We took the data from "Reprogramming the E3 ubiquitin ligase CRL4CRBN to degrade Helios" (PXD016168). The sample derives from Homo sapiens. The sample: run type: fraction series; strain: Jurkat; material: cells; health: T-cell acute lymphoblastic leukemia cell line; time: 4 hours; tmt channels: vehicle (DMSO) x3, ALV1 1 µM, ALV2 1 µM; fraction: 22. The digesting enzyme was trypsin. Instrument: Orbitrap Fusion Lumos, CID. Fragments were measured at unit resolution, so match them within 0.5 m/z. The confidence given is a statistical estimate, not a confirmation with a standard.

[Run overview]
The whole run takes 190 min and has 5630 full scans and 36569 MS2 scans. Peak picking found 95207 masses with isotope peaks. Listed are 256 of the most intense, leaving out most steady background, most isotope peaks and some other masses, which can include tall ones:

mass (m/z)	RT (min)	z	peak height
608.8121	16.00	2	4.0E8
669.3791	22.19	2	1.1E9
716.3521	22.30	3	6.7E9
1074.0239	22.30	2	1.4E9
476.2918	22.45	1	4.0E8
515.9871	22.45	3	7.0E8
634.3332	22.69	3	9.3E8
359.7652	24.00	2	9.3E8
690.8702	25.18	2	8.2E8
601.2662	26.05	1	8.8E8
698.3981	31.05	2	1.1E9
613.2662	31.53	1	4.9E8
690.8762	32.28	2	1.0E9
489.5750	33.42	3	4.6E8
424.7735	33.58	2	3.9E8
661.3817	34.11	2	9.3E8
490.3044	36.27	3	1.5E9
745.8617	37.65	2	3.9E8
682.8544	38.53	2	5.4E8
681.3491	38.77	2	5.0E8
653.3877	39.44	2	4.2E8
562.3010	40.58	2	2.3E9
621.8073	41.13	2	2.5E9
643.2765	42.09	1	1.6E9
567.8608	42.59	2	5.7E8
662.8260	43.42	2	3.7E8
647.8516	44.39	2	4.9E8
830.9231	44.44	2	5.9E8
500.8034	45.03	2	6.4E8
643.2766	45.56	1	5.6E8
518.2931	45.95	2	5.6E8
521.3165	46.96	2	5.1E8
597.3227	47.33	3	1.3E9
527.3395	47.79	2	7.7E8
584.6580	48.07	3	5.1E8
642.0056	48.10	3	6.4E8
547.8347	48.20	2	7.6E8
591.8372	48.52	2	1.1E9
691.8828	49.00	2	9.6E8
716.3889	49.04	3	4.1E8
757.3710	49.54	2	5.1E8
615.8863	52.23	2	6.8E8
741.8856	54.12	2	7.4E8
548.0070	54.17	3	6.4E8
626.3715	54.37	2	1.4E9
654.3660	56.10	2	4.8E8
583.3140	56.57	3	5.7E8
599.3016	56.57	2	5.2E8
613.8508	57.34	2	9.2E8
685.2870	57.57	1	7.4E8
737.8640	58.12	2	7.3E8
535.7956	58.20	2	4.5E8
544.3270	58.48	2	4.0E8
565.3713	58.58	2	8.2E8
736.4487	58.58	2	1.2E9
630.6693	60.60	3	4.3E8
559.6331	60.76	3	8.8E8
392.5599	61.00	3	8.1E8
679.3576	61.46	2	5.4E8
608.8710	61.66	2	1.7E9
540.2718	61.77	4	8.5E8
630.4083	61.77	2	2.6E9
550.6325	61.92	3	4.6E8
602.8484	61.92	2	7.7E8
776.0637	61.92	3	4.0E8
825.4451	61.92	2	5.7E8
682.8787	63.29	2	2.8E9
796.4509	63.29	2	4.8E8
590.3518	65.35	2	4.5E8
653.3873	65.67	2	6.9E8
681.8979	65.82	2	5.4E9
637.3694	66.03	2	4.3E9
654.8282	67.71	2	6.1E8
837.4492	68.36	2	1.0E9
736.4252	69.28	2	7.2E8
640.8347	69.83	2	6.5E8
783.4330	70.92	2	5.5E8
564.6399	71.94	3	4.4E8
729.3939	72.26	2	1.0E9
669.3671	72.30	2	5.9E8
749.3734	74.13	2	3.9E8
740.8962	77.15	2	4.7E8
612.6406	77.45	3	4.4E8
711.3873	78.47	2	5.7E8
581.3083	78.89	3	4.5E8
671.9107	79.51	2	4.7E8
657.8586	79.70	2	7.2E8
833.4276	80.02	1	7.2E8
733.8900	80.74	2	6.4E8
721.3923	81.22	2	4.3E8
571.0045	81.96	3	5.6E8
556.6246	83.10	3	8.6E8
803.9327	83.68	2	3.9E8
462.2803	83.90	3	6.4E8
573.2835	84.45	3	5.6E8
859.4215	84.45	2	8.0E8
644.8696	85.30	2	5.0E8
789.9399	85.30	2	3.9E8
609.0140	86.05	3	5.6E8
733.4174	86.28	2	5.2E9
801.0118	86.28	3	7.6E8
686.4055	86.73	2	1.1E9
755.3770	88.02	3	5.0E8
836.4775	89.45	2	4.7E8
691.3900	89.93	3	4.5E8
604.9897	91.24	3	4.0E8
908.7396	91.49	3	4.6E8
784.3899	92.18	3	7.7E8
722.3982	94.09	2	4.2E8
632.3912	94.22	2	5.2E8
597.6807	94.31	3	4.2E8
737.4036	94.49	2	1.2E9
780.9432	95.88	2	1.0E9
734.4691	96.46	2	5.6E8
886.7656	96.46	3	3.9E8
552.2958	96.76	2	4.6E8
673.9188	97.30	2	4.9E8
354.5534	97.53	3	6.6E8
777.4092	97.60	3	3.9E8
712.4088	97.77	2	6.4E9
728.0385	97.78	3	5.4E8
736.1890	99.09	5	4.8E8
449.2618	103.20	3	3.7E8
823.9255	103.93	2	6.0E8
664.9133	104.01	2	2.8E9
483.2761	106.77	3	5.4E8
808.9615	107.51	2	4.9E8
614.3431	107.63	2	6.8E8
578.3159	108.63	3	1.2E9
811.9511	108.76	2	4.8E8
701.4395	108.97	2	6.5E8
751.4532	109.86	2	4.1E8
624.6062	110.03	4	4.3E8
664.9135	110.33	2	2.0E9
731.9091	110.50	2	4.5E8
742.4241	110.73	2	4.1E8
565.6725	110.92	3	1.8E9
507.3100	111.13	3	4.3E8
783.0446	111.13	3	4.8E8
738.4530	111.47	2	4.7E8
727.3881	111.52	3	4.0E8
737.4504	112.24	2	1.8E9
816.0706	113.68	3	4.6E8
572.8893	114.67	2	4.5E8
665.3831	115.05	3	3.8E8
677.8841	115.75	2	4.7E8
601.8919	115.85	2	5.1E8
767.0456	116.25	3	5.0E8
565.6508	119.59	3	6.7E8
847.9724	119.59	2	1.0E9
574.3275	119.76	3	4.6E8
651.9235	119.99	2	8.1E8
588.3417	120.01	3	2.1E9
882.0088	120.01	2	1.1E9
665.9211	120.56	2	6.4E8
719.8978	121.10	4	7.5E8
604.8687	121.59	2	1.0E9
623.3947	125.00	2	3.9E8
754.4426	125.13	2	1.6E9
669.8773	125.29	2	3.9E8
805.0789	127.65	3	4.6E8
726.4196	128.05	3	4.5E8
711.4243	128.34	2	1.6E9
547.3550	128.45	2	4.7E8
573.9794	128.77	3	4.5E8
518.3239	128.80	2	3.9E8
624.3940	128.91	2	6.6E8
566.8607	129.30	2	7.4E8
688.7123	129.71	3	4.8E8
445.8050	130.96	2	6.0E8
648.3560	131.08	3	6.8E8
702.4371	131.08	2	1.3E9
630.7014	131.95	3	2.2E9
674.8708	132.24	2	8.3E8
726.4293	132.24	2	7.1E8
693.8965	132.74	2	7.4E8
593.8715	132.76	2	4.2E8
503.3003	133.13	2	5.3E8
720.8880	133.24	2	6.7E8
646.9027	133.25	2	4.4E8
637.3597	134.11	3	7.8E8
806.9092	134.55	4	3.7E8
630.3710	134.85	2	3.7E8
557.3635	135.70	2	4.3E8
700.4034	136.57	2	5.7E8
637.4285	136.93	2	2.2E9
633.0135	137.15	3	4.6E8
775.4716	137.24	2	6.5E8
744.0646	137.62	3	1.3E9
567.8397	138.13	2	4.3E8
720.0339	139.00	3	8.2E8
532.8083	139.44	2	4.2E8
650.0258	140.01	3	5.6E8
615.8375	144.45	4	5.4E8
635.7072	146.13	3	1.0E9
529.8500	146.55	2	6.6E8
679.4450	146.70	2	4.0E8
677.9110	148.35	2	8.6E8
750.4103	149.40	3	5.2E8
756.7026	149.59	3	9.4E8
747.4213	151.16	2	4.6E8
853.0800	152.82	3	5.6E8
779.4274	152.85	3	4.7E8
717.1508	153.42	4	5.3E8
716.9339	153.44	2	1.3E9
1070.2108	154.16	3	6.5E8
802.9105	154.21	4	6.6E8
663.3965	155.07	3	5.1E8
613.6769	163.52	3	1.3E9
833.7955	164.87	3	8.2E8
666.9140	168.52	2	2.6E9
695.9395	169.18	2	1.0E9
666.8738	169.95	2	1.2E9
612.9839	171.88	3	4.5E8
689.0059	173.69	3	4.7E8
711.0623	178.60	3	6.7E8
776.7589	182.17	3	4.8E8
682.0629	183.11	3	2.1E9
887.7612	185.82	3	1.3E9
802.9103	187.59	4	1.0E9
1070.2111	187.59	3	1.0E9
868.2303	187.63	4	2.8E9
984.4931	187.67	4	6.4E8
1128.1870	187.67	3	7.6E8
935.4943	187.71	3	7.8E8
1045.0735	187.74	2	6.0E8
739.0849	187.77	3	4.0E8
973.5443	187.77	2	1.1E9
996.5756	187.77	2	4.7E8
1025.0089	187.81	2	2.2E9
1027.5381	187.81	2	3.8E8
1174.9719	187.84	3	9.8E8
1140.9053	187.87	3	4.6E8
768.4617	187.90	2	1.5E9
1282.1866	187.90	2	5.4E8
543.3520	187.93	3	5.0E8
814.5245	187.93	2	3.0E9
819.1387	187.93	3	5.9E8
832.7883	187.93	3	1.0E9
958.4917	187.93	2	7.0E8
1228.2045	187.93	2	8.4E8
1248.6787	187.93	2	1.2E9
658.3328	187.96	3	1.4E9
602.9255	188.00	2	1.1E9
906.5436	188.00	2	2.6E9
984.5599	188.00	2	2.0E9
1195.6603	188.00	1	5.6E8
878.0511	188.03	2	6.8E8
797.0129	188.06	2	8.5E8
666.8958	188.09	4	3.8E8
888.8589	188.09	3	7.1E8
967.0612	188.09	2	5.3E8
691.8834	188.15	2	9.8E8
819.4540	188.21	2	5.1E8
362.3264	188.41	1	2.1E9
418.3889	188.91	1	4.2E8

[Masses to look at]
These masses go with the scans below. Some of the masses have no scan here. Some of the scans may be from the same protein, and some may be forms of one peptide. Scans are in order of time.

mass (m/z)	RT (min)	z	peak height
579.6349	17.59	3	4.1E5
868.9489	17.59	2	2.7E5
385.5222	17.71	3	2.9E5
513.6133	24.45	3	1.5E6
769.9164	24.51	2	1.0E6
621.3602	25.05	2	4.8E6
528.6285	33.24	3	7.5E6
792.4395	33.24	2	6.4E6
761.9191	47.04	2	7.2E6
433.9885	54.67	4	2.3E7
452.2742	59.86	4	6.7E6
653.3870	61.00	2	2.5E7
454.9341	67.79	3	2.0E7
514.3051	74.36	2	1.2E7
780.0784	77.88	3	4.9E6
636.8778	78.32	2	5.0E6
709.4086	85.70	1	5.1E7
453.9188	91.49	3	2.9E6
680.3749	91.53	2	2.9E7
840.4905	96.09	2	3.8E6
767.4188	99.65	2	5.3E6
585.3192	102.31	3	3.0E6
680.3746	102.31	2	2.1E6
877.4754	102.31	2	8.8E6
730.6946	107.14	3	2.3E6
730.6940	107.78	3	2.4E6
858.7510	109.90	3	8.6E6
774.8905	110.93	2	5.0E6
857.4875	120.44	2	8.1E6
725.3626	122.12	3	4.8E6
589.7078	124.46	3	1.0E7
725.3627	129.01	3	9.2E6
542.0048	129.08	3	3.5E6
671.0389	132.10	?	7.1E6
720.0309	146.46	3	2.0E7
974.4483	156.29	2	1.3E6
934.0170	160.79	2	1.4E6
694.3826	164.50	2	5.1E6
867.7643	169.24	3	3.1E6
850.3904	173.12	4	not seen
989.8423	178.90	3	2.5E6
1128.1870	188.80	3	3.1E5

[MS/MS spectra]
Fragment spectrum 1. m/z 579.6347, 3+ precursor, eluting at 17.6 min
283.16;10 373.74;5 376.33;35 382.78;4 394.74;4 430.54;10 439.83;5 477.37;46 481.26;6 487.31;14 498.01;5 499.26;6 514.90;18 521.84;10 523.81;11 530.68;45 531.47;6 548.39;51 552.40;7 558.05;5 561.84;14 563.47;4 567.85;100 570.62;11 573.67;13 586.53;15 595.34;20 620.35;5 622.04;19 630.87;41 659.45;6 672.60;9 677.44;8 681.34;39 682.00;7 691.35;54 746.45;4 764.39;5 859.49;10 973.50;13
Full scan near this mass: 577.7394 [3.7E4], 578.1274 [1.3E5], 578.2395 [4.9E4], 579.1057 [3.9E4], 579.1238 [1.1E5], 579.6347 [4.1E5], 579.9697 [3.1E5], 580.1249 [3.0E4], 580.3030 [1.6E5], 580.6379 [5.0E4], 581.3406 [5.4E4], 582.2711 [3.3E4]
Ions assigned: 691.35 = b4 | 548.39 = y3 | 477.37 = y2 | 530.68 = b8(2+) | 630.87 = b10(2+) | 681.34 = b11(2+) | 376.33 = y1 | 595.34 = b9(2+) | 622.04 = b10-H2O(2+) | 514.90 = y8-H2O(2+) | 586.53 = b9-H2O(2+) | 487.31 = b7(2+) | 973.50 = b7 | 573.67 = precursor-H2O(3+) | 523.81 = y8(2+) | 859.49 = b6 | 521.84 = b8-H2O(2+) | 430.54 = b6(2+) | 672.60 = b11-H2O(2+) | 677.44 = y4 | 659.45 = y4-H2O | 620.35 = b3 | 764.39 = y5 | 439.83 = y6(2+) | 382.78 = y5(2+) | 394.74 = b5(2+) | 746.45 = y5-H2O
Best hit: (+229.16)-ENM(+15.99)APANSEATK(+229.16), 99%

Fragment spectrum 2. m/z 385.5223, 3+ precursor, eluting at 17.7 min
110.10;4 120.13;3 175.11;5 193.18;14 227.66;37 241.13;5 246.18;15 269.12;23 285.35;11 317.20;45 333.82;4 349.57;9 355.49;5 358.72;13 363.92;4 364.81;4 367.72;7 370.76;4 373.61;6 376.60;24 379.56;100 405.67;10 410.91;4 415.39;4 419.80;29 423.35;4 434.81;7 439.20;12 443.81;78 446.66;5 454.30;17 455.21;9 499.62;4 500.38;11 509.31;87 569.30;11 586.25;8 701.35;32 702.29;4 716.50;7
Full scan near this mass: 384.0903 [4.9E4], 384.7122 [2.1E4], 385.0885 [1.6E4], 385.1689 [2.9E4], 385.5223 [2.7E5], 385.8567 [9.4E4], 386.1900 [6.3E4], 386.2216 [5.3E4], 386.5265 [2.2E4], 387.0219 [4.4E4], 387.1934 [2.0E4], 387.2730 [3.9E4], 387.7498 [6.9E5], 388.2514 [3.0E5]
Ions assigned: 379.56 = precursor-H2O(3+) | 317.20 = y2-H2O | 285.35 = y4(2+) | 569.30 = y4 | 349.57 = y5(2+) | 586.25 = b3 | 175.11 = y1 | 410.91 = b5(2+)
Best hit: (+229.16)-QVESM(+15.99)C(+57.02)R, 45%

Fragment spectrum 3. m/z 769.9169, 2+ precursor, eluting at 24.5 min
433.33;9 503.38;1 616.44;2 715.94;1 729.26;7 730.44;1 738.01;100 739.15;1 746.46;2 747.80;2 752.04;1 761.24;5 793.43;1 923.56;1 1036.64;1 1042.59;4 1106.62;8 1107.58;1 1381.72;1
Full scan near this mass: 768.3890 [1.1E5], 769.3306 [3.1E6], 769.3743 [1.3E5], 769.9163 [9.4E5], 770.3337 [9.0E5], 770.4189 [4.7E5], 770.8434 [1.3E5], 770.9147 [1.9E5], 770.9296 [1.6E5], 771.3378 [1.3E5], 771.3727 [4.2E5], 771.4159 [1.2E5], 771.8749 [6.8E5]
Ions assigned: 433.33 = y2 | 1106.62 = b8 | 761.24 = precursor-H2O(2+) | 616.44 = b4 | 503.38 = b3
Best hit: (+229.16)-TTALNNM(+15.99)DGK(+229.16), 90%

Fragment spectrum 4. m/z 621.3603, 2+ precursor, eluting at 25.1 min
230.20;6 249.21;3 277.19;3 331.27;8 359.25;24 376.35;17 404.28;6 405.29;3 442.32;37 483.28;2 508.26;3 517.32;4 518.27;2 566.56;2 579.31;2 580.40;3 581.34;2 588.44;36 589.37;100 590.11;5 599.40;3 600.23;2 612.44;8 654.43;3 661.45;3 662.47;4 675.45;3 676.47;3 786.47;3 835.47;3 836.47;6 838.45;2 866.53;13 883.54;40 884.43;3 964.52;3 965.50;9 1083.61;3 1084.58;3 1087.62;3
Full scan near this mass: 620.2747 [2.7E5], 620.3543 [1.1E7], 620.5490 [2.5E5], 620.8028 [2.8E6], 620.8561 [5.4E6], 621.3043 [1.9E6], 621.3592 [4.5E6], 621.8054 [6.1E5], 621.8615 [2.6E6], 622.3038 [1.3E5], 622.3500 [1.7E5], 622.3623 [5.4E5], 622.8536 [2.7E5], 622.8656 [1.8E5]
Ions assigned: 883.54 = y6 | 442.32 = y6(2+) | 588.44 = y3 | 359.25 = b1 | 376.35 = y1 | 866.53 = b6 | 612.44 = precursor-H2O(2+) | 331.27 = a1 | 884.43 = y6+i | 654.43 = b4 | 786.47 = y5
Best hit: (+229.16)-EPPTPDK(+229.16), 90%

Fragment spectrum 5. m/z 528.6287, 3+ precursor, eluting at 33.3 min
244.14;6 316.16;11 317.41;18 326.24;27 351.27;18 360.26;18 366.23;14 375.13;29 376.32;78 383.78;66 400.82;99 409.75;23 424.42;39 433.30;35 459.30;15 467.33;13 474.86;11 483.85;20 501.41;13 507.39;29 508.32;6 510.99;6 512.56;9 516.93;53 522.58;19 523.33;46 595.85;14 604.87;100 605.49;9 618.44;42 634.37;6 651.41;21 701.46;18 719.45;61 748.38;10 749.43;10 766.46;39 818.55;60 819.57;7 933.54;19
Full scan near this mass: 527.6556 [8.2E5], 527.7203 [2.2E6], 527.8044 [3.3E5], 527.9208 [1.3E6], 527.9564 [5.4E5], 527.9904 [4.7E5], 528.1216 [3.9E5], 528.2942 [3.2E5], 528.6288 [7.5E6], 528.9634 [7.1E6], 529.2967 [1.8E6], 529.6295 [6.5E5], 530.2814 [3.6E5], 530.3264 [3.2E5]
Ions assigned: 604.87 = b9(2+) | 400.82 = b6-H2O(2+) | 376.32 = y1 | 383.78 = y4(2+) | 719.45 = b5 | 818.55 = b6 | 523.33 = y2 | 618.44 = b4 | 766.46 = y4 | 433.30 = y5(2+) | 326.24 = y3(2+) | 409.75 = b6(2+) | 651.41 = y3 | 483.85 = y6(2+) | 933.54 = b7 | 360.26 = b5(2+) | 351.27 = b5-H2O(2+) | 701.46 = b5-H2O | 595.85 = b9-H2O(2+) | 467.33 = b7(2+) | 474.86 = y6-H2O(2+) | 748.38 = y4-H2O | 819.57 = b6+i
Best hit: (+229.16)-SSTITVDQM(+15.99)K(+229.16), 99%

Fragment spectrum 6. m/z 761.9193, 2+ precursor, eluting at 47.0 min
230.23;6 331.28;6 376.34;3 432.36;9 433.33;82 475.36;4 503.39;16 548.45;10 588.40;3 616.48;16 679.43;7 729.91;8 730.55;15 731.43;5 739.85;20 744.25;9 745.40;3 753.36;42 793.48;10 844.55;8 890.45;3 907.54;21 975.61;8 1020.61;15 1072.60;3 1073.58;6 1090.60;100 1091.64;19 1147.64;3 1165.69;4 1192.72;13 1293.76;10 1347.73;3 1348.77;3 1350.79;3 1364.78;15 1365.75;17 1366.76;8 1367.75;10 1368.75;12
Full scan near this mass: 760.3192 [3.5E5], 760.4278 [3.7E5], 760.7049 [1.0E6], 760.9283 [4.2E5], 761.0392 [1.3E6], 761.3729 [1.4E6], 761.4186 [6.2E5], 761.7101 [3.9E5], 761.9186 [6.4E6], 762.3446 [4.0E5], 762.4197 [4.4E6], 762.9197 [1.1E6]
Compared with scan 3, this peptide measures about 16.00 Da lighter. The peaks in common include that scan's b3, b4 and y2. Moved by the same mass: scan 3's b8 to 1090.60.
Ions assigned: 1090.60 = b8 | 433.33 = y2 | 753.36 = precursor-H2O(2+) | 907.54 = y6 | 1091.64 = y8 | 616.48 = b4 | 503.39 = b3 | 1020.61 = y7 | 730.55 = b5 | 1192.72 = y9 | 793.48 = y5 | 548.45 = y3 | 432.36 = b2 | 844.55 = b6 | 975.61 = b7 | 679.43 = y4 | 331.28 = b1 | 731.43 = b5+i | 475.36 = a3 | 376.34 = y1 | 1147.64 = b9 | 890.45 = y6-NH3 | 1072.60 = b8-H2O
Best hit: (+229.16)-TTALNNMDGK(+229.16), 99%

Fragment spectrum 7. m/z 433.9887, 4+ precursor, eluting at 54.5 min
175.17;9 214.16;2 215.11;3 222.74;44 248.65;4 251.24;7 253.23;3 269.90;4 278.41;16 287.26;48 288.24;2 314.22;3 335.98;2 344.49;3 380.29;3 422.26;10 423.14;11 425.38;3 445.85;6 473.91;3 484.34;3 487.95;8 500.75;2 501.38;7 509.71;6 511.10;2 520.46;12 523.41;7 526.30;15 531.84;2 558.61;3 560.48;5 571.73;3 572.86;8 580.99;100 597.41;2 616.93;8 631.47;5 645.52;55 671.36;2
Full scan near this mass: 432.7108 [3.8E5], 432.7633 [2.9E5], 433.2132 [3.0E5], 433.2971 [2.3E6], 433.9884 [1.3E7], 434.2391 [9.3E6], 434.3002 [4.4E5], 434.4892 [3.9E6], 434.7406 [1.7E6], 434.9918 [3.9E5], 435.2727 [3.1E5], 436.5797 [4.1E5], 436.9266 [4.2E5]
Ions assigned: 580.99 = b8(2+) | 645.52 = b9(2+) | 287.26 = y4(2+) | 222.74 = y3(2+) | 520.46 = b11(3+) | 422.26 = b5(2+) | 175.17 = y1 | 487.95 = b6(2+) | 616.93 = y10(2+) | 501.38 = b2 | 523.41 = b7(2+) | 445.85 = y7(2+) | 560.48 = y9(2+) | 484.34 = b2-NH3 | 380.29 = y6(2+) | 314.22 = y2-NH3 | 597.41 = b3-NH3
Best hit: (+229.16)-RDLTQMADELRR, 99%

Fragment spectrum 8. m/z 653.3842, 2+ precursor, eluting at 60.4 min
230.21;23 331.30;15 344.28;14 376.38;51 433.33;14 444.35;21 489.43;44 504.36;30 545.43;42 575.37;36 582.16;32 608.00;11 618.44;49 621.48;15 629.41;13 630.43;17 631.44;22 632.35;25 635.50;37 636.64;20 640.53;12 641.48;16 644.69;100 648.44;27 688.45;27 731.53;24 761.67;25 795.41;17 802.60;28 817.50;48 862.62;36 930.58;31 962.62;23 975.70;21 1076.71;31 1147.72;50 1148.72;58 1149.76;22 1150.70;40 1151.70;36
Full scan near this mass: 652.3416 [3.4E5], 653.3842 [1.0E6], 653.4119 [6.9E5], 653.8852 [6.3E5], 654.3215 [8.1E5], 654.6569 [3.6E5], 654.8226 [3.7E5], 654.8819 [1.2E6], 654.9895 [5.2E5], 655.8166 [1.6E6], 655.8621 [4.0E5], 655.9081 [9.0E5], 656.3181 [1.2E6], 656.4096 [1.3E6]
Ions assigned: 644.69 = precursor-H2O(2+) | 376.38 = y1 | 618.44 = y3 | 817.50 = b5 | 489.43 = y2 | 575.37 = b3 | 930.58 = b6 | 504.36 = b2 | 802.60 = y5 | 688.45 = b4 | 731.53 = y4 | 962.62 = y6 | 344.28 = b1
Best hit: (+229.16)-NC(+57.02)AIELK(+229.16), 99%

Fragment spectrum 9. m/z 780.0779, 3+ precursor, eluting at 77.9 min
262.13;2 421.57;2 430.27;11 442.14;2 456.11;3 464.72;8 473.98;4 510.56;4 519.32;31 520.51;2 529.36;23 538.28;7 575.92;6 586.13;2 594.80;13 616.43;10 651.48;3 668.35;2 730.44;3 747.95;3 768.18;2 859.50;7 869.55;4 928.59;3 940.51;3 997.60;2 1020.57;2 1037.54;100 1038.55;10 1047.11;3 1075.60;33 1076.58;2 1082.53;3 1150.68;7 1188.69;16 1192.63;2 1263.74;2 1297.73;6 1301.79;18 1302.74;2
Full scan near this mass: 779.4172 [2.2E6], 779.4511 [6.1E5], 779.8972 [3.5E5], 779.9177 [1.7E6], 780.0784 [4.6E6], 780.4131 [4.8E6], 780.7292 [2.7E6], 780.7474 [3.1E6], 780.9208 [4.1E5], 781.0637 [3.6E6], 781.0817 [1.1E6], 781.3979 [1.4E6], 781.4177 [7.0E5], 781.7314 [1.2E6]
Ions assigned: 1037.54 = y10 | 1075.60 = b8 | 519.32 = y10(2+) | 529.36 = b8-H2O(2+) | 1301.79 = b10 | 1188.69 = b9 | 594.80 = b9(2+) | 430.27 = b6(2+) | 616.43 = b4 | 1038.55 = y10+i | 1150.68 = y11 | 538.28 = b8(2+) | 859.50 = b6 | 575.92 = y11(2+) | 869.55 = y8 | 730.44 = b5 | 1082.53 = b19(2+) | 940.51 = y9 | 1047.11 = b18(2+) | 928.59 = b7-H2O | 1076.58 = b8+i | 1263.74 = y12 | 668.35 = y6 | 1302.74 = b10+i
Best hit: (+229.16)-SSLVNESEIIPASNGHEVAR, 99%

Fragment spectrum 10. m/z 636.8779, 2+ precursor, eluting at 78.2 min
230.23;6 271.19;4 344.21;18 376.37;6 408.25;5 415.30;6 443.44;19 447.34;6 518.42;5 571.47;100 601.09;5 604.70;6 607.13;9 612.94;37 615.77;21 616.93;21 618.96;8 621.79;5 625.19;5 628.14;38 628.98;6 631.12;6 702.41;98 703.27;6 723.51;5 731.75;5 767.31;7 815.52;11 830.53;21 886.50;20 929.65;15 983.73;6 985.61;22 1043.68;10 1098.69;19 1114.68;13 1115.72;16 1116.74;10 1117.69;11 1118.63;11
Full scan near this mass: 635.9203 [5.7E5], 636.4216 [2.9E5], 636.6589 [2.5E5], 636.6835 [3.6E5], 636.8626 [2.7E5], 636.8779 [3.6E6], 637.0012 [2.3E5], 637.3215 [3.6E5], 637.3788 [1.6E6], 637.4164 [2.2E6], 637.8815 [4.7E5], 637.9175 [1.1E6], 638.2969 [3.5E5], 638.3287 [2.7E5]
Ions assigned: 571.47 = y5 | 702.41 = b5 | 628.14 = precursor-H2O(2+) | 985.61 = b8 | 830.53 = y8 | 886.50 = b7 | 443.44 = b2 | 1098.69 = b9 | 344.21 = b1 | 929.65 = y9 | 815.52 = b6 | 703.27 = b5+i | 415.30 = a2 | 271.19 = y2-NH3
Best hit: (+229.16)-NVGSDIAVLR, 99%

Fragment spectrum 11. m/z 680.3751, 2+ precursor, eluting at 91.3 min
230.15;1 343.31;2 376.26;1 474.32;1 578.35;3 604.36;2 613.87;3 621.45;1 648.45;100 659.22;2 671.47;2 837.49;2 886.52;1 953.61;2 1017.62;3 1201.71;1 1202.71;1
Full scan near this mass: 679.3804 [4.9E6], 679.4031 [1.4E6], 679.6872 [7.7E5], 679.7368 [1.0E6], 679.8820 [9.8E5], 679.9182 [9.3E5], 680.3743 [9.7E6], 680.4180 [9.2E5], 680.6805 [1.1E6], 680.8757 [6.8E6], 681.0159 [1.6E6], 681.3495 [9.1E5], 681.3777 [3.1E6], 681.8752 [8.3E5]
Ions assigned: 1017.62 = y6 | 604.36 = b3-NH3 | 343.31 = b1 | 837.49 = b5 | 474.32 = b2 | 376.26 = y1 | 621.45 = b3
Best hit: (+229.16)-IMFSEM(+15.99)K(+229.16), 90%

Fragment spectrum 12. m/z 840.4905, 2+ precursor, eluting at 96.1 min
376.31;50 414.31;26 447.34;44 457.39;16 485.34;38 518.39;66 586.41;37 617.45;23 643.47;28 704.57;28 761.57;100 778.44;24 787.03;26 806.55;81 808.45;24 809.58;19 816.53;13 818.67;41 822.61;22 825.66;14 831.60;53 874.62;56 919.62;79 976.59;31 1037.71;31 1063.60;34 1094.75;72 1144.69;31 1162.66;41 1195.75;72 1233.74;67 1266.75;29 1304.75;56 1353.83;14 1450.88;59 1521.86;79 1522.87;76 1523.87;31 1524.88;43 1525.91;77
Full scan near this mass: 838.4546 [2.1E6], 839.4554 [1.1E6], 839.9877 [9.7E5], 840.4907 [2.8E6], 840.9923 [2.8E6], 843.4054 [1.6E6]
Ions assigned: 761.57 = y6 | 806.55 = b6 | 919.62 = b7 | 1094.75 = y9 | 1195.75 = y10 | 1233.74 = b11 | 518.39 = y3 | 1304.75 = b12 | 874.62 = y7 | 831.60 = precursor-H2O(2+) | 376.31 = y1 | 447.34 = y2 | 1162.66 = b10 | 485.34 = b3 | 586.41 = b4 | 1063.60 = b9 | 976.59 = b8 | 1144.69 = b10-H2O | 1037.71 = y8 | 1266.75 = y11 | 643.47 = b5 | 704.57 = y5 | 414.31 = b2 | 778.44 = a6 | 617.45 = y4 | 457.39 = a3 | 1353.83 = y12
Best hit: (+229.16)-PSATGYLGSVAAK(+229.16), 99%

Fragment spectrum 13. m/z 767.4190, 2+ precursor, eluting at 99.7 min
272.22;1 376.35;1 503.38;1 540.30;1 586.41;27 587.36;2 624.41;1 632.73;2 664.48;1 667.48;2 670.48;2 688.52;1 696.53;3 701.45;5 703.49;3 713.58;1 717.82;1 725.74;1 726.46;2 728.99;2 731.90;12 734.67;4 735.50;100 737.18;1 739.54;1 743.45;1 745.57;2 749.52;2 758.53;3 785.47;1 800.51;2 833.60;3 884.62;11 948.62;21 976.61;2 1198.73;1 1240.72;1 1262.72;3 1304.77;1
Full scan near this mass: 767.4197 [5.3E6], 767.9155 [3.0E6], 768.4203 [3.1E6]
Ions assigned: 586.41 = y5 | 948.62 = b6 | 701.45 = y6 | 734.67 = b4 | 758.53 = precursor-H2O(2+) | 833.60 = b5 | 1262.72 = b9 | 587.36 = y5+i | 272.22 = y2
Best hit: (+229.16)-PM(+15.99)FIVN(+0.98)TNVPR, 60%

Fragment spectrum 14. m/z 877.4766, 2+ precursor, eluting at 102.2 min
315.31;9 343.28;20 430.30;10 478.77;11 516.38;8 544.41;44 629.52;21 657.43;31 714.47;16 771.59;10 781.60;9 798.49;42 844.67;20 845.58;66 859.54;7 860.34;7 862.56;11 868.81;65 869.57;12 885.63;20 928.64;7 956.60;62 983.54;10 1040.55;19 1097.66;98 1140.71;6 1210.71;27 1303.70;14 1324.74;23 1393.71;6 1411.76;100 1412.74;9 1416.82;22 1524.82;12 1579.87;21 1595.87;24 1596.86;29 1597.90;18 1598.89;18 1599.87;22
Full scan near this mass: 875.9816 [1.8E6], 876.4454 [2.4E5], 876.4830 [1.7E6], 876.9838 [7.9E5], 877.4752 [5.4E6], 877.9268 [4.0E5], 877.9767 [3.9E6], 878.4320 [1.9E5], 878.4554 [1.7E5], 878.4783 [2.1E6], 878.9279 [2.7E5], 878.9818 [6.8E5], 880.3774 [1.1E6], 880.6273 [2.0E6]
Ions assigned: 1411.76 = y13 | 1097.66 = y10 | 868.81 = precursor-H2O(2+) | 956.60 = b8 | 544.41 = b3 | 798.49 = y6 | 657.43 = b4 | 1210.71 = y11 | 1324.74 = y12 | 1416.82 = b12 | 629.52 = a4 | 1579.87 = b13 | 343.28 = b1 | 885.63 = b7 | 1040.55 = y9 | 714.47 = b5 | 1303.70 = b11 | 771.59 = b6 | 430.30 = b2 | 983.54 = y8 | 315.31 = a1 | 1412.74 = y13+i | 516.38 = a3 | 928.64 = a8 | 1140.71 = b10 | 1393.71 = y13-H2O
Best hit: (+229.16)-ISNIGGNAPSYIYR, 99%

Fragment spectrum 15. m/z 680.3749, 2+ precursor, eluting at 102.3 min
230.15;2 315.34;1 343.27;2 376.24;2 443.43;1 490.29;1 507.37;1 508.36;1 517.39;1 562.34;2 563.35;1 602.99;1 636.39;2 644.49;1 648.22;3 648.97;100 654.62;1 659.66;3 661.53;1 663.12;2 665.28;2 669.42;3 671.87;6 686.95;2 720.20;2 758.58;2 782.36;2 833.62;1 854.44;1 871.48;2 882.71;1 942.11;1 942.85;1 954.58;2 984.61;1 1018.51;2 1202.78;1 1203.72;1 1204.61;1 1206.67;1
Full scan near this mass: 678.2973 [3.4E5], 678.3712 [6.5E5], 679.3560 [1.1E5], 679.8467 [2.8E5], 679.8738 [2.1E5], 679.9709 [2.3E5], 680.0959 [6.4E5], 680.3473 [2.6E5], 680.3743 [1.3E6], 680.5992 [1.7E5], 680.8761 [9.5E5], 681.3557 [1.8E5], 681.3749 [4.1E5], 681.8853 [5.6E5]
Ions assigned: 376.24 = y1
Best hit: (+229.16)-IM(+15.99)FSEMK(+229.16), 90%

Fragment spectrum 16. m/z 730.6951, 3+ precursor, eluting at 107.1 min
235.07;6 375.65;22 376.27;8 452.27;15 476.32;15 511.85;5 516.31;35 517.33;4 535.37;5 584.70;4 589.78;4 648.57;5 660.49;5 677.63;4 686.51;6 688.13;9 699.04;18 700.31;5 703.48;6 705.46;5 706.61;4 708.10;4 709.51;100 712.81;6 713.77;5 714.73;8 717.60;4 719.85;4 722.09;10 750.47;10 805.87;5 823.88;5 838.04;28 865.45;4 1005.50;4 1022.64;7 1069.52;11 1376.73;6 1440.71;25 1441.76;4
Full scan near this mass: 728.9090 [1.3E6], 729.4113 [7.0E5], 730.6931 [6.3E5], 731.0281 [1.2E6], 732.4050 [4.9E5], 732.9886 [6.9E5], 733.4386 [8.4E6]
Ions assigned: 516.31 = y4 | 838.04 = b14(2+) | 1440.71 = b12 | 375.65 = y6(2+) | 1069.52 = y9 | 722.09 = y13(2+) | 750.47 = y6 | 1022.64 = b8 | 511.85 = b8(2+) | 535.37 = y9(2+) | 660.49 = b4 | 517.33 = y4+i | 1441.76 = b12+i | 589.78 = b10(2+) | 584.70 = y10(2+) | 865.45 = y7
Best hit: (+229.16)-SPM(+15.99)VSFGAVGFDPHPPM(+15.99)R, 90%

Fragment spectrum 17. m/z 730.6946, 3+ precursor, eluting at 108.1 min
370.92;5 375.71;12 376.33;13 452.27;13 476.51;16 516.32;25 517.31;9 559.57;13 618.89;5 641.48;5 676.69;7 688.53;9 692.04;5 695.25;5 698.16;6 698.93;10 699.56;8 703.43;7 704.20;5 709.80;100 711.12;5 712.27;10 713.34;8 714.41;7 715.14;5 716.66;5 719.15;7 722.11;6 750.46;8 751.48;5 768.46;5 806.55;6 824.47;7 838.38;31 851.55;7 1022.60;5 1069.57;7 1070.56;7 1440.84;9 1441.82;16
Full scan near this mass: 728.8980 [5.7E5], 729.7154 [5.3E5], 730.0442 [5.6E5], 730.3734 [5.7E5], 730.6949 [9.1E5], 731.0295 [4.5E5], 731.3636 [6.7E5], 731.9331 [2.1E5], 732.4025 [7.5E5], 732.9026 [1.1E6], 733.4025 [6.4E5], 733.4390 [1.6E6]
Same precursor as scan 16. Shared peaks include that scan's b8, b12, b14(2+), y4, y6, y6(2+) and y9.
Ions assigned: 838.38 = b14(2+) | 516.32 = y4 | 476.51 = b7(2+) or y13-NH3(3+) | 375.71 = y6(2+) | 712.27 = b12-H2O(2+) | 1440.84 = b12 | 517.31 = y4+i | 750.46 = y6 | 1069.57 = y9 | 806.55 = y15-H2O(2+) | 1022.60 = b8
Best hit: (+229.16)-SPM(+15.99)VSFGAVGFDPHPPM(+15.99)R, 90%

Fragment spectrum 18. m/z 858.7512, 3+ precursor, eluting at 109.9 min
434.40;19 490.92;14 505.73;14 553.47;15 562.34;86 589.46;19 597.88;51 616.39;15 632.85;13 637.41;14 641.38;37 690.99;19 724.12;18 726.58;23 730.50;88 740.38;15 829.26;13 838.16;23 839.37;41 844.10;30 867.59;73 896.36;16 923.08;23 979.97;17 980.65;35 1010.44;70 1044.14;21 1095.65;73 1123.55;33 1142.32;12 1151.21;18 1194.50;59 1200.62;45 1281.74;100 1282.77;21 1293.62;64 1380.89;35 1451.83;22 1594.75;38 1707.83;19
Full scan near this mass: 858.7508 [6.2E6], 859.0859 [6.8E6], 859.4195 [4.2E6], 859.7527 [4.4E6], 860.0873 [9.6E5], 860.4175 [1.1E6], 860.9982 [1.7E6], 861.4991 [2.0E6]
Ions assigned: 1281.74 = y10 | 730.50 = y6 | 562.34 = b8(2+) | 1095.65 = y9 | 867.59 = y7 | 1010.44 = b7 | 1293.62 = b10 | 1194.50 = b9 | 597.88 = b9(2+) | 1200.62 = b19(2+) | 839.37 = b5 | 1594.75 = b12 | 641.38 = y10(2+) | 980.65 = y8 | 1380.89 = y11 | 1123.55 = b8 | 923.08 = b14(2+) | 726.58 = y12(2+) | 1451.83 = y12 | 1282.77 = y10+i | 1044.14 = b16(2+) | 1707.83 = b13 | 434.40 = y7(2+) | 690.99 = y11(2+) | 1151.21 = b18(2+) | 979.97 = b15(2+) | 896.36 = b6 | 616.39 = y5 | 740.38 = b11(2+) | 490.92 = y8(2+) | 637.41 = b3 | 505.73 = b7(2+) | 1142.32 = b18-H2O(2+)
Best hit: (+229.16)-SC(+57.02)C(+57.02)SDGNIAVWDLHNQTLVR, 99%

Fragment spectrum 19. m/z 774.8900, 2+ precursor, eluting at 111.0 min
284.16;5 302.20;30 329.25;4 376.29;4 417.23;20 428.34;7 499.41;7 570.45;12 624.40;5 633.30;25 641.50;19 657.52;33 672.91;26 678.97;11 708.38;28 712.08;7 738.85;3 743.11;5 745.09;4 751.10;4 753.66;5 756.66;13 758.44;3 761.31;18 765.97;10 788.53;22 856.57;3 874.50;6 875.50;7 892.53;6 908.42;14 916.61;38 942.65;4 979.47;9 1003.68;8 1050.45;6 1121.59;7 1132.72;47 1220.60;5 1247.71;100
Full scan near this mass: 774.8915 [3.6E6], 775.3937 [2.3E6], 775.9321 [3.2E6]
Ions assigned: 1247.71 = b10 | 1132.72 = b9 | 916.61 = b7 | 302.20 = y3 | 633.30 = y6 | 788.53 = b6 | 417.23 = y4 | 641.50 = b5 | 761.31 = y7 | 908.42 = y8 | 570.45 = b4 | 765.97 = precursor-H2O(2+) | 979.47 = y9 | 1003.68 = b8 | 428.34 = b2 | 1121.59 = y11 | 499.41 = b3 | 1050.45 = y10 | 1220.60 = y12 | 284.16 = y3-H2O | 329.25 = b1
Best hit: (+229.16)-VVAAAFQSEDPAD, 99%

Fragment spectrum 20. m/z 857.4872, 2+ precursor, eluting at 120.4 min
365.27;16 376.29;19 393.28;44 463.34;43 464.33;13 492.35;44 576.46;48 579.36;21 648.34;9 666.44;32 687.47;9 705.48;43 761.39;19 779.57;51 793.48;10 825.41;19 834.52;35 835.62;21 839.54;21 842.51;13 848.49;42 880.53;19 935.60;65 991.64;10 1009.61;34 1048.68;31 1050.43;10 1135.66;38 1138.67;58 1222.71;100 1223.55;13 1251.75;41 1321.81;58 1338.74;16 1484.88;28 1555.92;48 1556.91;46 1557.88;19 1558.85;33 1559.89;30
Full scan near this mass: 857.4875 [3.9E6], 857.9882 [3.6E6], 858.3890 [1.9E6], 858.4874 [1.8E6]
Ions assigned: 1222.71 = y9 | 935.60 = y6 | 1138.67 = b8 | 1321.81 = y10 | 779.57 = b5 | 576.46 = y3 | 393.28 = b1 | 492.35 = b2 | 463.34 = y2 | 705.48 = y4 | 848.49 = precursor-H2O(2+) | 1251.75 = b9 | 1135.66 = y8 | 834.52 = y5 | 1009.61 = b7 | 666.44 = b4 | 1048.68 = y7 | 835.62 = y5+i | 579.36 = b3 | 880.53 = b6 | 376.29 = y1 | 761.39 = b5-H2O | 365.27 = a1 | 1338.74 = b10 | 1223.55 = y9+i | 991.64 = b7-H2O | 687.47 = y4-H2O | 648.34 = b4-H2O
Best hit: (+229.16)-YVSSLTEEISK(+229.16), 99%

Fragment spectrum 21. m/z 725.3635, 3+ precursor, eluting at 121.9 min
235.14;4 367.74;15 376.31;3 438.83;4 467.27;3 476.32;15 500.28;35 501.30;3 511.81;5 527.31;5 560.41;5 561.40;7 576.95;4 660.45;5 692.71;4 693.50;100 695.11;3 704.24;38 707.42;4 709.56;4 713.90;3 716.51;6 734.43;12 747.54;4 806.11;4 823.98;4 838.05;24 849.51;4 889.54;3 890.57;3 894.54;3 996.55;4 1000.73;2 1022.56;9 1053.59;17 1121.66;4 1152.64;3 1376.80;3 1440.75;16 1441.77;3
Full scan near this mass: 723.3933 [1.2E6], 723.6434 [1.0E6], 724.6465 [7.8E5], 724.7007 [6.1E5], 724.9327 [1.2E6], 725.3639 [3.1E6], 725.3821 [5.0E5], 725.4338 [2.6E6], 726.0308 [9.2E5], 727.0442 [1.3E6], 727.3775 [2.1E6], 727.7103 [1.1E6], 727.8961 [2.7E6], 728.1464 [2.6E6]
Against scan 17, this peptide measures about 15.99 Da lighter. Recurring here: scan 17's b8, b12 and b14(2+). Moved by the same mass, divided by the ion's charge: scan 17's y4 to 500.28, y6 to 734.43, y6(2+) to 367.74, y9 to 1053.59.
Ions assigned: 500.28 = y4 | 838.05 = b14(2+) | 1053.59 = y9 | 1440.75 = b12 | 476.32 = b7(2+) | 367.74 = y6(2+) | 734.43 = y6 | 1022.56 = b8 | 561.40 = b3 | 716.51 = y6-H2O | 660.45 = b4 | 527.31 = y9(2+) | 996.55 = y8 | 849.51 = y7 | 576.95 = y10(2+) | 1121.66 = b9 | 747.54 = b5 | 1152.64 = y10 | 501.30 = y4+i | 1441.77 = b12+i | 894.54 = b6 | 1000.73 = b17(2+)
Best hit: (+229.16)-SPM(+15.99)VSFGAVGFDPHPPMR, 99%

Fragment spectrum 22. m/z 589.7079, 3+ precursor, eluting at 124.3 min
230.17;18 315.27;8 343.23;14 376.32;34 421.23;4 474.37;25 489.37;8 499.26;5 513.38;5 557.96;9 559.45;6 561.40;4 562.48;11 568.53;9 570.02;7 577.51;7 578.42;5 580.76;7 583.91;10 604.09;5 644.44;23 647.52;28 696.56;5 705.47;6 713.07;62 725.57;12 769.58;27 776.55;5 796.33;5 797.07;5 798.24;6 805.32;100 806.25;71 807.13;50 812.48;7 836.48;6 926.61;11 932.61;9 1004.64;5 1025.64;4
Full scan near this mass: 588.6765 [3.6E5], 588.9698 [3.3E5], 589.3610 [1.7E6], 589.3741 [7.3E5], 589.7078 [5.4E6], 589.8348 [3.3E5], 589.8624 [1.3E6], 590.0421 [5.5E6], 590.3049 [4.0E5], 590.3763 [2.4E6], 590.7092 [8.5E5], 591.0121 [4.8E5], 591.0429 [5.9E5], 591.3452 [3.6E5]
Ions assigned: 713.07 = y11(2+) | 376.32 = y1 | 647.52 = y10(2+) | 474.37 = b2 | 644.44 = b4 | 343.23 = b1 or y7(3+) | 725.57 = y4-NH3 | 562.48 = y8(2+) | 926.61 = b7 | 583.91 = precursor-H2O(3+) | 568.53 = y3-H2O | 315.27 = a1 | 489.37 = y2 | 812.48 = b6 | 559.45 = a3 | 696.56 = b11(2+) | 513.38 = b8(2+) | 1025.64 = b8
Best hit: (+229.16)-LMLGPANVRPLK(+229.16), 99%

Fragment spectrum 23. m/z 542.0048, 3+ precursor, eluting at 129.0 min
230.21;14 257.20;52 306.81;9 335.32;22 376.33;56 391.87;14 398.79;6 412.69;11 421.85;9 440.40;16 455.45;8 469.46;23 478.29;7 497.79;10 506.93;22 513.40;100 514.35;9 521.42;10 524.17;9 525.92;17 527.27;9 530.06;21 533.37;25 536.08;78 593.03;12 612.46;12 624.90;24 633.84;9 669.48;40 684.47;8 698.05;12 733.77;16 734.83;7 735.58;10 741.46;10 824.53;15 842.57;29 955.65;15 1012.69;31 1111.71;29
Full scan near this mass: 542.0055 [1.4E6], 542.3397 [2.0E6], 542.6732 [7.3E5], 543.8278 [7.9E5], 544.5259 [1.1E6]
Ions assigned: 513.40 = y2 | 536.08 = precursor-H2O(3+) | 376.33 = y1 | 257.20 = y2(2+) | 669.48 = y4 | 1012.69 = b8 | 842.57 = b6 | 1111.71 = b9 | 624.90 = b10(2+) | 469.46 = b7-H2O(2+) | 506.93 = b8(2+) | 335.32 = y4(2+) | 440.40 = b2 | 824.53 = b6-H2O | 955.65 = b7 | 391.87 = y5(2+) | 593.03 = y9(2+) | 612.46 = y3 | 741.46 = b5 | 306.81 = y3(2+) | 514.35 = y2+i | 421.85 = b6(2+) | 684.47 = b4 | 478.29 = b7(2+)
Best hit: (+229.16)-PLPFGTLGVHK(+229.16), 99%

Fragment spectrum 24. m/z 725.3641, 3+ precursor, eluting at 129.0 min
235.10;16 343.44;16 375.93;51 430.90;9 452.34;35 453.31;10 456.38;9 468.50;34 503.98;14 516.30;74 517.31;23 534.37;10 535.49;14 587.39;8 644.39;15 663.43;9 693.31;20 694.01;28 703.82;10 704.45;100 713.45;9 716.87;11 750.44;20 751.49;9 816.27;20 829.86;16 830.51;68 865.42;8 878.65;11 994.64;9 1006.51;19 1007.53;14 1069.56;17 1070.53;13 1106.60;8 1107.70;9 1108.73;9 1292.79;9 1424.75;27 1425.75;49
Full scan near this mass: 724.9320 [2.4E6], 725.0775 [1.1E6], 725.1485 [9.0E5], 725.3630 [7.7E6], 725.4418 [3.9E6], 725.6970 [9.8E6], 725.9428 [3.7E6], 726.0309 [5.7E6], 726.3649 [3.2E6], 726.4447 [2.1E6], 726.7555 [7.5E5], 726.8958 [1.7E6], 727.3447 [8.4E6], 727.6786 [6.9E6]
Relative to scan 17, this peptide measures about 15.99 Da lighter. The peaks in common include that scan's y4, y6, y6(2+) and y9. Shifted by that mass: that scan's b8 to 1006.51, b12 to 1424.75.
Ions assigned: 516.30 = y4 | 375.93 = y6(2+) | 468.50 = b7(2+) | 1424.75 = b12 | 750.44 = y6 | 1006.51 = b8 | 1069.56 = y9 | 829.86 = b14(2+) | 644.39 = b4 | 1007.53 = b8+i | 535.49 = y9(2+) | 503.98 = b8(2+) | 1070.53 = y9+i | 878.65 = b15(2+) or b6 | 703.82 = b12-H2O(2+) | 751.49 = y6+i | 587.39 = y16(3+) | 865.42 = y7
Best hit: (+229.16)-SPMVSFGAVGFDPHPPM(+15.99)R, 90%

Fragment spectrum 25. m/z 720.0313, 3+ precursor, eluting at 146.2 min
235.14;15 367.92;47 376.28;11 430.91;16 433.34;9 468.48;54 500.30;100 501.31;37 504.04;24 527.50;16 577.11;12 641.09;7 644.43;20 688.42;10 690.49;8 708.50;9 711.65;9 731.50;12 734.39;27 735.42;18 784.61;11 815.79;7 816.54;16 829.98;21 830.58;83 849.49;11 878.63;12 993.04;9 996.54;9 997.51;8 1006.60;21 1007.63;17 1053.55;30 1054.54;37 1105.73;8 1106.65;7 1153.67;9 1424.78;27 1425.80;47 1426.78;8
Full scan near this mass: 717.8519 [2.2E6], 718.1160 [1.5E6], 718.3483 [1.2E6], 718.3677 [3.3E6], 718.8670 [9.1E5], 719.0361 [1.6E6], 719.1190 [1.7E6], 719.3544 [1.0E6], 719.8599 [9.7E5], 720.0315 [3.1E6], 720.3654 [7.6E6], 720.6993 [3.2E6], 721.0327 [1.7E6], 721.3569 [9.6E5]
Against scan 21, this peptide measures about 16.00 Da lighter. The peaks in common include that scan's y4, y6, y6(2+), y7, y8, y9, y9(2+) and y10(2+). Moved by the same mass, divided by the ion's charge: scan 21's b4 to 644.43, b5 to 731.50, b7(2+) to 468.48, b8 to 1006.60, b9 to 1105.73.
Ions assigned: 500.30 = y4 | 468.48 = b7(2+) | 367.92 = y6(2+) | 501.31 = y4+i | 1053.55 = y9 | 734.39 = y6 | 1424.78 = b12 | 504.04 = b8(2+) | 1006.60 = b8 | 829.98 = b14(2+) | 644.43 = b4 | 1007.63 = b8+i | 527.50 = y9(2+) | 878.63 = b15(2+) or b6 | 577.11 = y10(2+) | 731.50 = b5 | 849.49 = y7 | 996.54 = y8 | 1105.73 = b9 | 1106.65 = b9+i | 641.09 = y12(2+)
Best hit: (+229.16)-SPMVSFGAVGFDPHPPMR, 99%

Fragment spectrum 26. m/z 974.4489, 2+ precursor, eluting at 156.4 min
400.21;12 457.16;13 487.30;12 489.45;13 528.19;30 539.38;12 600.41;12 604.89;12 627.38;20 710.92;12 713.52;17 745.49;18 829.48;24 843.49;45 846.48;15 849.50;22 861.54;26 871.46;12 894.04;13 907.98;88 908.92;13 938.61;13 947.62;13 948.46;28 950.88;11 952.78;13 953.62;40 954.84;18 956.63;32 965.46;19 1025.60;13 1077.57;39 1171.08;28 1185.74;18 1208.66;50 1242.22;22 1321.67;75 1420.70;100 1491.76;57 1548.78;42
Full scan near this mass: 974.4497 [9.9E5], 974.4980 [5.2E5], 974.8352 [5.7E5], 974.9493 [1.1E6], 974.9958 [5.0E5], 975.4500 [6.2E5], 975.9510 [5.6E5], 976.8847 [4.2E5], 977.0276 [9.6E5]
Ions assigned: 1420.70 = b10 | 907.98 = b14(2+) | 1321.67 = b9 | 1491.76 = b11 | 1208.66 = b8 | 843.49 = b13(2+) | 1548.78 = b12 | 1077.57 = b7 | 528.19 = y5 | 948.46 = b6 | 849.50 = b5 | 627.38 = y6 | 965.46 = precursor-H2O(2+) | 457.16 = y4 | 871.46 = y8 | 400.21 = y3
Best hit: (+229.16)-MTEEEVEMLVAGHED, 99%

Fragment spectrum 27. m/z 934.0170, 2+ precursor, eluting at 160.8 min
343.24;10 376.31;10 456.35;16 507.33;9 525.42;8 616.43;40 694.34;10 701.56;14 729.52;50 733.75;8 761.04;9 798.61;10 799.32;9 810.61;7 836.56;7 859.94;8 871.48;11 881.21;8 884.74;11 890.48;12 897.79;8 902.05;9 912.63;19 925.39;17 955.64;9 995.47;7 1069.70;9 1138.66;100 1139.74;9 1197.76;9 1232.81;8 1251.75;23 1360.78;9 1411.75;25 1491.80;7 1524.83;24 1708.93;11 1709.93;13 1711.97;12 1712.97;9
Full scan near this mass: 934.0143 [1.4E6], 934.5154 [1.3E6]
Ions assigned: 1138.66 = y7 | 729.52 = b4 | 616.43 = b3 | 1411.75 = y9 | 1524.83 = y10 | 1251.75 = y8 | 912.63 = y5 | 925.39 = precursor-H2O(2+) | 456.35 = b2 | 701.56 = a4 | 343.24 = b1 | 798.61 = y4 or a5 | 376.31 = y1 | 955.64 = b6 | 507.33 = y2 | 1139.74 = y7+i | 1069.70 = b7 | 1360.78 = b9 | 1232.81 = b8 | 1491.80 = b10
Best hit: (+229.16)-LLC(+57.02)LPENYQMK(+229.16), 99%

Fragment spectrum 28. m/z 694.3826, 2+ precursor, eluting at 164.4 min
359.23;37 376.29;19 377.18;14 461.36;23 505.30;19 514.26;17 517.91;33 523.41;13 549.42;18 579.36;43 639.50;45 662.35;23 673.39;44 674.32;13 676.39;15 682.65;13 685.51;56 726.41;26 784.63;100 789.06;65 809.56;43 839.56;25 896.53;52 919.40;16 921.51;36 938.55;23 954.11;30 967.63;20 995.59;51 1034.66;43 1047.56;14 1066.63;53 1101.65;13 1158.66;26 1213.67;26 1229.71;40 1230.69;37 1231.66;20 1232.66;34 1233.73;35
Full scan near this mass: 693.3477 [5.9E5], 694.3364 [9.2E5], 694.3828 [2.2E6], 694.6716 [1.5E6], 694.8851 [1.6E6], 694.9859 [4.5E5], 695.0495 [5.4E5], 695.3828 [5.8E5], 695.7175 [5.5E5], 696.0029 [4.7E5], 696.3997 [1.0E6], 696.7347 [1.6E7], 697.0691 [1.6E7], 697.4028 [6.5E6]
Ions assigned: 685.51 = precursor-H2O(2+) | 1066.63 = b8 | 896.53 = b6 | 995.59 = b7 | 809.56 = y7 | 579.36 = b3 | 1213.67 = b9 | 726.41 = b4 | 839.56 = b5 | 938.55 = y8 | 662.35 = y6 | 967.63 = a7 | 376.29 = y3-NH3 | 549.42 = y5 | 1101.65 = y9
Best hit: (+229.16)-GYEFLGVAFR, 99%

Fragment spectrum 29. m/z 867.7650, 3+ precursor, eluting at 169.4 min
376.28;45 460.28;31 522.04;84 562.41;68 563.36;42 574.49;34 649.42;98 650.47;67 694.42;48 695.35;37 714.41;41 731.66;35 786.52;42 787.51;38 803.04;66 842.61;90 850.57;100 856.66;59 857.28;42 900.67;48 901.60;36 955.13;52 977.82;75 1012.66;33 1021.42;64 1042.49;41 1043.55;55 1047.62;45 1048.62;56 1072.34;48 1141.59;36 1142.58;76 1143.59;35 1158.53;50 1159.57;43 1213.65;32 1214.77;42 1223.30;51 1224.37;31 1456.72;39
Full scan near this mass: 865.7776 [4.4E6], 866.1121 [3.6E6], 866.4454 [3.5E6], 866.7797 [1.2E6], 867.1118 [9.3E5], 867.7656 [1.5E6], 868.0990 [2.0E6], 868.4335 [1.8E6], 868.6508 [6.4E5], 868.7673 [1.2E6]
Ions assigned: 649.42 = y3 | 842.61 = b13-H2O(2+) | 562.41 = y2 | 900.67 = y5 | 694.42 = b4 | 1047.62 = y6 | 376.28 = y1 | 786.52 = y4 | 1042.49 = b7 | 1141.59 = b8 | 460.28 = b2
Best hit: (+229.16)-DDYAYNAVAQDVFNHSWK(+229.16), 99%

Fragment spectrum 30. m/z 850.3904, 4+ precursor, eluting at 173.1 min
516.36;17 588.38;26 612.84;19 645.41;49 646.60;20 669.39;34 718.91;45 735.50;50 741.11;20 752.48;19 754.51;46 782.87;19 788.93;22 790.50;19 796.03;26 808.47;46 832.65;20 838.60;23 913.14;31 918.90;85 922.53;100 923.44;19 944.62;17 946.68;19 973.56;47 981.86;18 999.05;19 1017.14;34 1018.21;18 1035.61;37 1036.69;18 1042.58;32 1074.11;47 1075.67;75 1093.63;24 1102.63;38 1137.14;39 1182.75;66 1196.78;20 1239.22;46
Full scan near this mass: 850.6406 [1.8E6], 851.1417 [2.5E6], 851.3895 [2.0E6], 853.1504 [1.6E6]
Ions assigned: 922.53 = y7 | 1182.75 = b19(2+) | 645.41 = y5 | 1074.11 = b17(2+) | 973.56 = b15(2+) | 1239.22 = b20(2+) | 808.47 = y6 | 1102.63 = b18(2+) | 1035.61 = y8 | 1017.14 = b16(2+) | 1093.63 = b7 or b18-H2O(2+) | 646.60 = y5+i | 946.68 = y16(2+) | 923.44 = y7+i | 790.50 = y6-H2O | 1036.69 = y8+i | 981.86 = y17(2+) | 516.36 = y4
Best hit: (+229.16)-M(+15.99)TEEEVEMLVAGHEDSNGC(+57.02)INYEELVR, 55% or (+229.16)-MTEEEVEM(+15.99)LVAGHEDSNGC(+57.02)INYEELVR, 35%
These differ only in where the modification sits.

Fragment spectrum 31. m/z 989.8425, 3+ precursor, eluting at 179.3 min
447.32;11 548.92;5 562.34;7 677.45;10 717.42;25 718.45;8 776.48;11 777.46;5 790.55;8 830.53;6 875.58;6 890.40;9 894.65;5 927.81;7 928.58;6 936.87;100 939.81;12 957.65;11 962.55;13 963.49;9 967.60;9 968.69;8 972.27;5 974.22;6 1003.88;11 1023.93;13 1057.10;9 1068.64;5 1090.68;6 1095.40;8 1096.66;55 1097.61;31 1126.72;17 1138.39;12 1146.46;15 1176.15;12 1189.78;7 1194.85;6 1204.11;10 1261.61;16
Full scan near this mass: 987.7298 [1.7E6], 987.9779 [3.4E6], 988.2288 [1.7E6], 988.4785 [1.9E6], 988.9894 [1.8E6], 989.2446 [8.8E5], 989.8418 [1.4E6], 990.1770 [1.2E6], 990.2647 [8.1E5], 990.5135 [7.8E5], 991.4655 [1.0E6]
Ions assigned: 936.87 = y14(2+) | 1096.66 = b16(2+) or b7 | 717.42 = b4 | 1261.61 = b19(2+) | 1146.46 = b17(2+) | 962.55 = y6 | 939.81 = b14(2+) | 1003.88 = b15(2+) | 776.48 = y5 | 447.32 = y2 | 677.45 = y4 | 890.40 = b13(2+) | 967.60 = b6 | 963.49 = y6+i | 718.45 = b4+i | 562.34 = y3 | 1189.78 = y8 | 830.53 = b5 | 1194.85 = b18-H2O(2+) | 1090.68 = y7 | 777.46 = y5+i | 548.92 = b7(2+) | 1068.64 = a7
Best hit: (+229.16)-MQLDLHEPPLSQC(+57.02)VQWVDDAK(+229.16), 99%

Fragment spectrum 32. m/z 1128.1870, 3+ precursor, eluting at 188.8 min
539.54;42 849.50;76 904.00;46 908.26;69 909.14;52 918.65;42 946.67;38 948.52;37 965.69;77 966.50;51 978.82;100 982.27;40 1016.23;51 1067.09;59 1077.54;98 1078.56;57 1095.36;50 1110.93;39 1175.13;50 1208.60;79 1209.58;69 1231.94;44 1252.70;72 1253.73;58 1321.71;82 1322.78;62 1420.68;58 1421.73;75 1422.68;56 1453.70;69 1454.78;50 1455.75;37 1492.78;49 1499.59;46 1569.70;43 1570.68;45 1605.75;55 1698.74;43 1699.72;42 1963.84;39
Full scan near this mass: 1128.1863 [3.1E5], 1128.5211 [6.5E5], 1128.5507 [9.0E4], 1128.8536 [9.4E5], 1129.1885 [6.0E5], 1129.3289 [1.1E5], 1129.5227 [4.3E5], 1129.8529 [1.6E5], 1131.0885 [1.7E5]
Against scan 26, the neutral mass is about 1434.66 Da heavier. The peaks in common include that scan's b6, b7, b8, b9, b10 and b14(2+).
Ions assigned: 1077.54 = b7 | 1321.71 = b9 | 1208.60 = b8 | 965.69 = b15(2+) | 849.50 = y14(2+) or b5 | 1252.70 = y10 | 1209.58 = b8+i | 908.26 = b14(2+) | 1453.70 = y12 | 1322.78 = b9+i | 1253.73 = y10+i | 1420.68 = b10 | 1078.56 = b7+i | 1454.78 = y12+i | 982.27 = y17(2+) | 946.67 = y16(2+) | 948.52 = b6
Best hit: (+229.16)-MTEEEVEMLVAGHEDSNGC(+57.02)INYEELVR, 90%

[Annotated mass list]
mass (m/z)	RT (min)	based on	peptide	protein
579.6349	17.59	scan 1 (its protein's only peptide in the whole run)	(+229.16)-ENM(+15.99)APANSEATK(+229.16)	RAB11FIP1 (rests on one peptide)
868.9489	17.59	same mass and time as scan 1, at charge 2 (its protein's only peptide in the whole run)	(+229.16)-ENM(+15.99)APANSEATK(+229.16)	RAB11FIP1 (rests on one peptide)
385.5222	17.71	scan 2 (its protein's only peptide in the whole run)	(+229.16)-QVESM(+15.99)C(+57.02)R (only a guess)	AP5S1, if the peptide is right (rests on one peptide)
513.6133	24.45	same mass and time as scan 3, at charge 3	(+229.16)-TTALNNM(+15.99)DGK(+229.16)	RSBN1L
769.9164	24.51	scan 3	(+229.16)-TTALNNM(+15.99)DGK(+229.16)	RSBN1L
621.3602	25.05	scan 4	(+229.16)-EPPTPDK(+229.16)	LMAN1
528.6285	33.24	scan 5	(+229.16)-SSTITVDQM(+15.99)K(+229.16)	PDCD4
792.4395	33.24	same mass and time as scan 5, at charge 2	(+229.16)-SSTITVDQM(+15.99)K(+229.16)	PDCD4
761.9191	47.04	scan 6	(+229.16)-TTALNNMDGK(+229.16)	RSBN1L
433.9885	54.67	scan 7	(+229.16)-RDLTQMADELRR	NAA10
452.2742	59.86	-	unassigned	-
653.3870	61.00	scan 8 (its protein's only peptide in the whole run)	(+229.16)-NC(+57.02)AIELK(+229.16)	HELB (rests on one peptide)
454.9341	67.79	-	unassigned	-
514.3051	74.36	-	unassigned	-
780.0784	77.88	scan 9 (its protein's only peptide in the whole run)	(+229.16)-SSLVNESEIIPASNGHEVAR	LEF1 (rests on one peptide)
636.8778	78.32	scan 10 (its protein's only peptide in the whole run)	(+229.16)-NVGSDIAVLR	ATF6 (rests on one peptide)
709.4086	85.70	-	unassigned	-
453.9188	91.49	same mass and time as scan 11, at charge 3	(+229.16)-IMFSEM(+15.99)K(+229.16)	LIG3
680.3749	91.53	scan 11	(+229.16)-IMFSEM(+15.99)K(+229.16)	LIG3
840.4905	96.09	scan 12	(+229.16)-PSATGYLGSVAAK(+229.16)	WIZ
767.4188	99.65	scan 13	(+229.16)-PM(+15.99)FIVN(+0.98)TNVPR (uncertain)	MIF, if the peptide is right
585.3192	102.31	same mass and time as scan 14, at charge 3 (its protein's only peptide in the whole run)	(+229.16)-ISNIGGNAPSYIYR	EIF2B2 (rests on one peptide)
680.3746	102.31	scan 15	(+229.16)-IM(+15.99)FSEMK(+229.16)	LIG3
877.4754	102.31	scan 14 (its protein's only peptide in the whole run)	(+229.16)-ISNIGGNAPSYIYR	EIF2B2 (rests on one peptide)
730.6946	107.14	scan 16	(+229.16)-SPM(+15.99)VSFGAVGFDPHPPM(+15.99)R	TLE3
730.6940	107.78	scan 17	(+229.16)-SPM(+15.99)VSFGAVGFDPHPPM(+15.99)R	TLE3
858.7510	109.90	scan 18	(+229.16)-SC(+57.02)C(+57.02)SDGNIAVWDLHNQTLVR	TLE3 (or a close relative)
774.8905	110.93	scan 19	(+229.16)-VVAAAFQSEDPAD	DDX51
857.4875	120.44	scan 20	(+229.16)-YVSSLTEEISK(+229.16)	LMAN1
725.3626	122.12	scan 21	(+229.16)-SPM(+15.99)VSFGAVGFDPHPPMR	TLE3
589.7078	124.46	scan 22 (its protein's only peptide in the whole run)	(+229.16)-LMLGPANVRPLK(+229.16)	CENPI (rests on one peptide)
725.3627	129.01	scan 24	(+229.16)-SPMVSFGAVGFDPHPPM(+15.99)R	TLE3
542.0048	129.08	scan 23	(+229.16)-PLPFGTLGVHK(+229.16)	LIG3
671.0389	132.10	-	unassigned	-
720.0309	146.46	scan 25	(+229.16)-SPMVSFGAVGFDPHPPMR	TLE3
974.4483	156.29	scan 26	(+229.16)-MTEEEVEMLVAGHED	MYL6
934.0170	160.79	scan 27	(+229.16)-LLC(+57.02)LPENYQMK(+229.16)	NAA10 (or a close relative)
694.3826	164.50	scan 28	(+229.16)-GYEFLGVAFR	FBXO45
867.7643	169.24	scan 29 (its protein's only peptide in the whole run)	(+229.16)-DDYAYNAVAQDVFNHSWK(+229.16)	TAF1A (rests on one peptide)
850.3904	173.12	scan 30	(+229.16)-M(+15.99)TEEEVEMLVAGHEDSNGC(+57.02)INYEELVR (site uncertain)	a variant or close relative of MYL6
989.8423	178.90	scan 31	(+229.16)-MQLDLHEPPLSQC(+57.02)VQWVDDAK(+229.16)	RSBN1L
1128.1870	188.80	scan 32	(+229.16)-MTEEEVEMLVAGHEDSNGC(+57.02)INYEELVR	a variant or close relative of MYL6

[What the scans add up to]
- Scans 3, 6 and 31: 2 peptides of Lysine-specific demethylase RSBN1L (RSBN1L, Q6PCB5). These scans cover residues 623-643 and 775-784 of its 846 residues.
- Scans 4 and 20: 2 peptides of Protein ERGIC-53 (LMAN1, P49257). These scans cover residues 273-279 and 362-372 of its 510 residues.
- Scans 7 and 27: 2 peptides of N-alpha-acetyltransferase 10 (NAA10, P41227). These scans cover residues 19-29 and 149-160 of its 235 residues. 1 of the peptides could also come from a close relative.
- Scans 11, 15 and 23: 2 peptides of DNA ligase 3 (LIG3, P49916). These scans cover residues 571-581 and 628-634 of its 1009 residues.
- Scans 16, 17, 18, 21, 24 and 25: 2 peptides of Transducin-like enhancer protein 3 (TLE3, Q04726). These scans cover residues 413-430 and 593-612 of its 772 residues. 1 of the peptides could also come from a close relative.
- Scans 26, 30 and 32: 2 peptides of Myosin light polypeptide 6 (MYL6, P60660) or of its close relatives.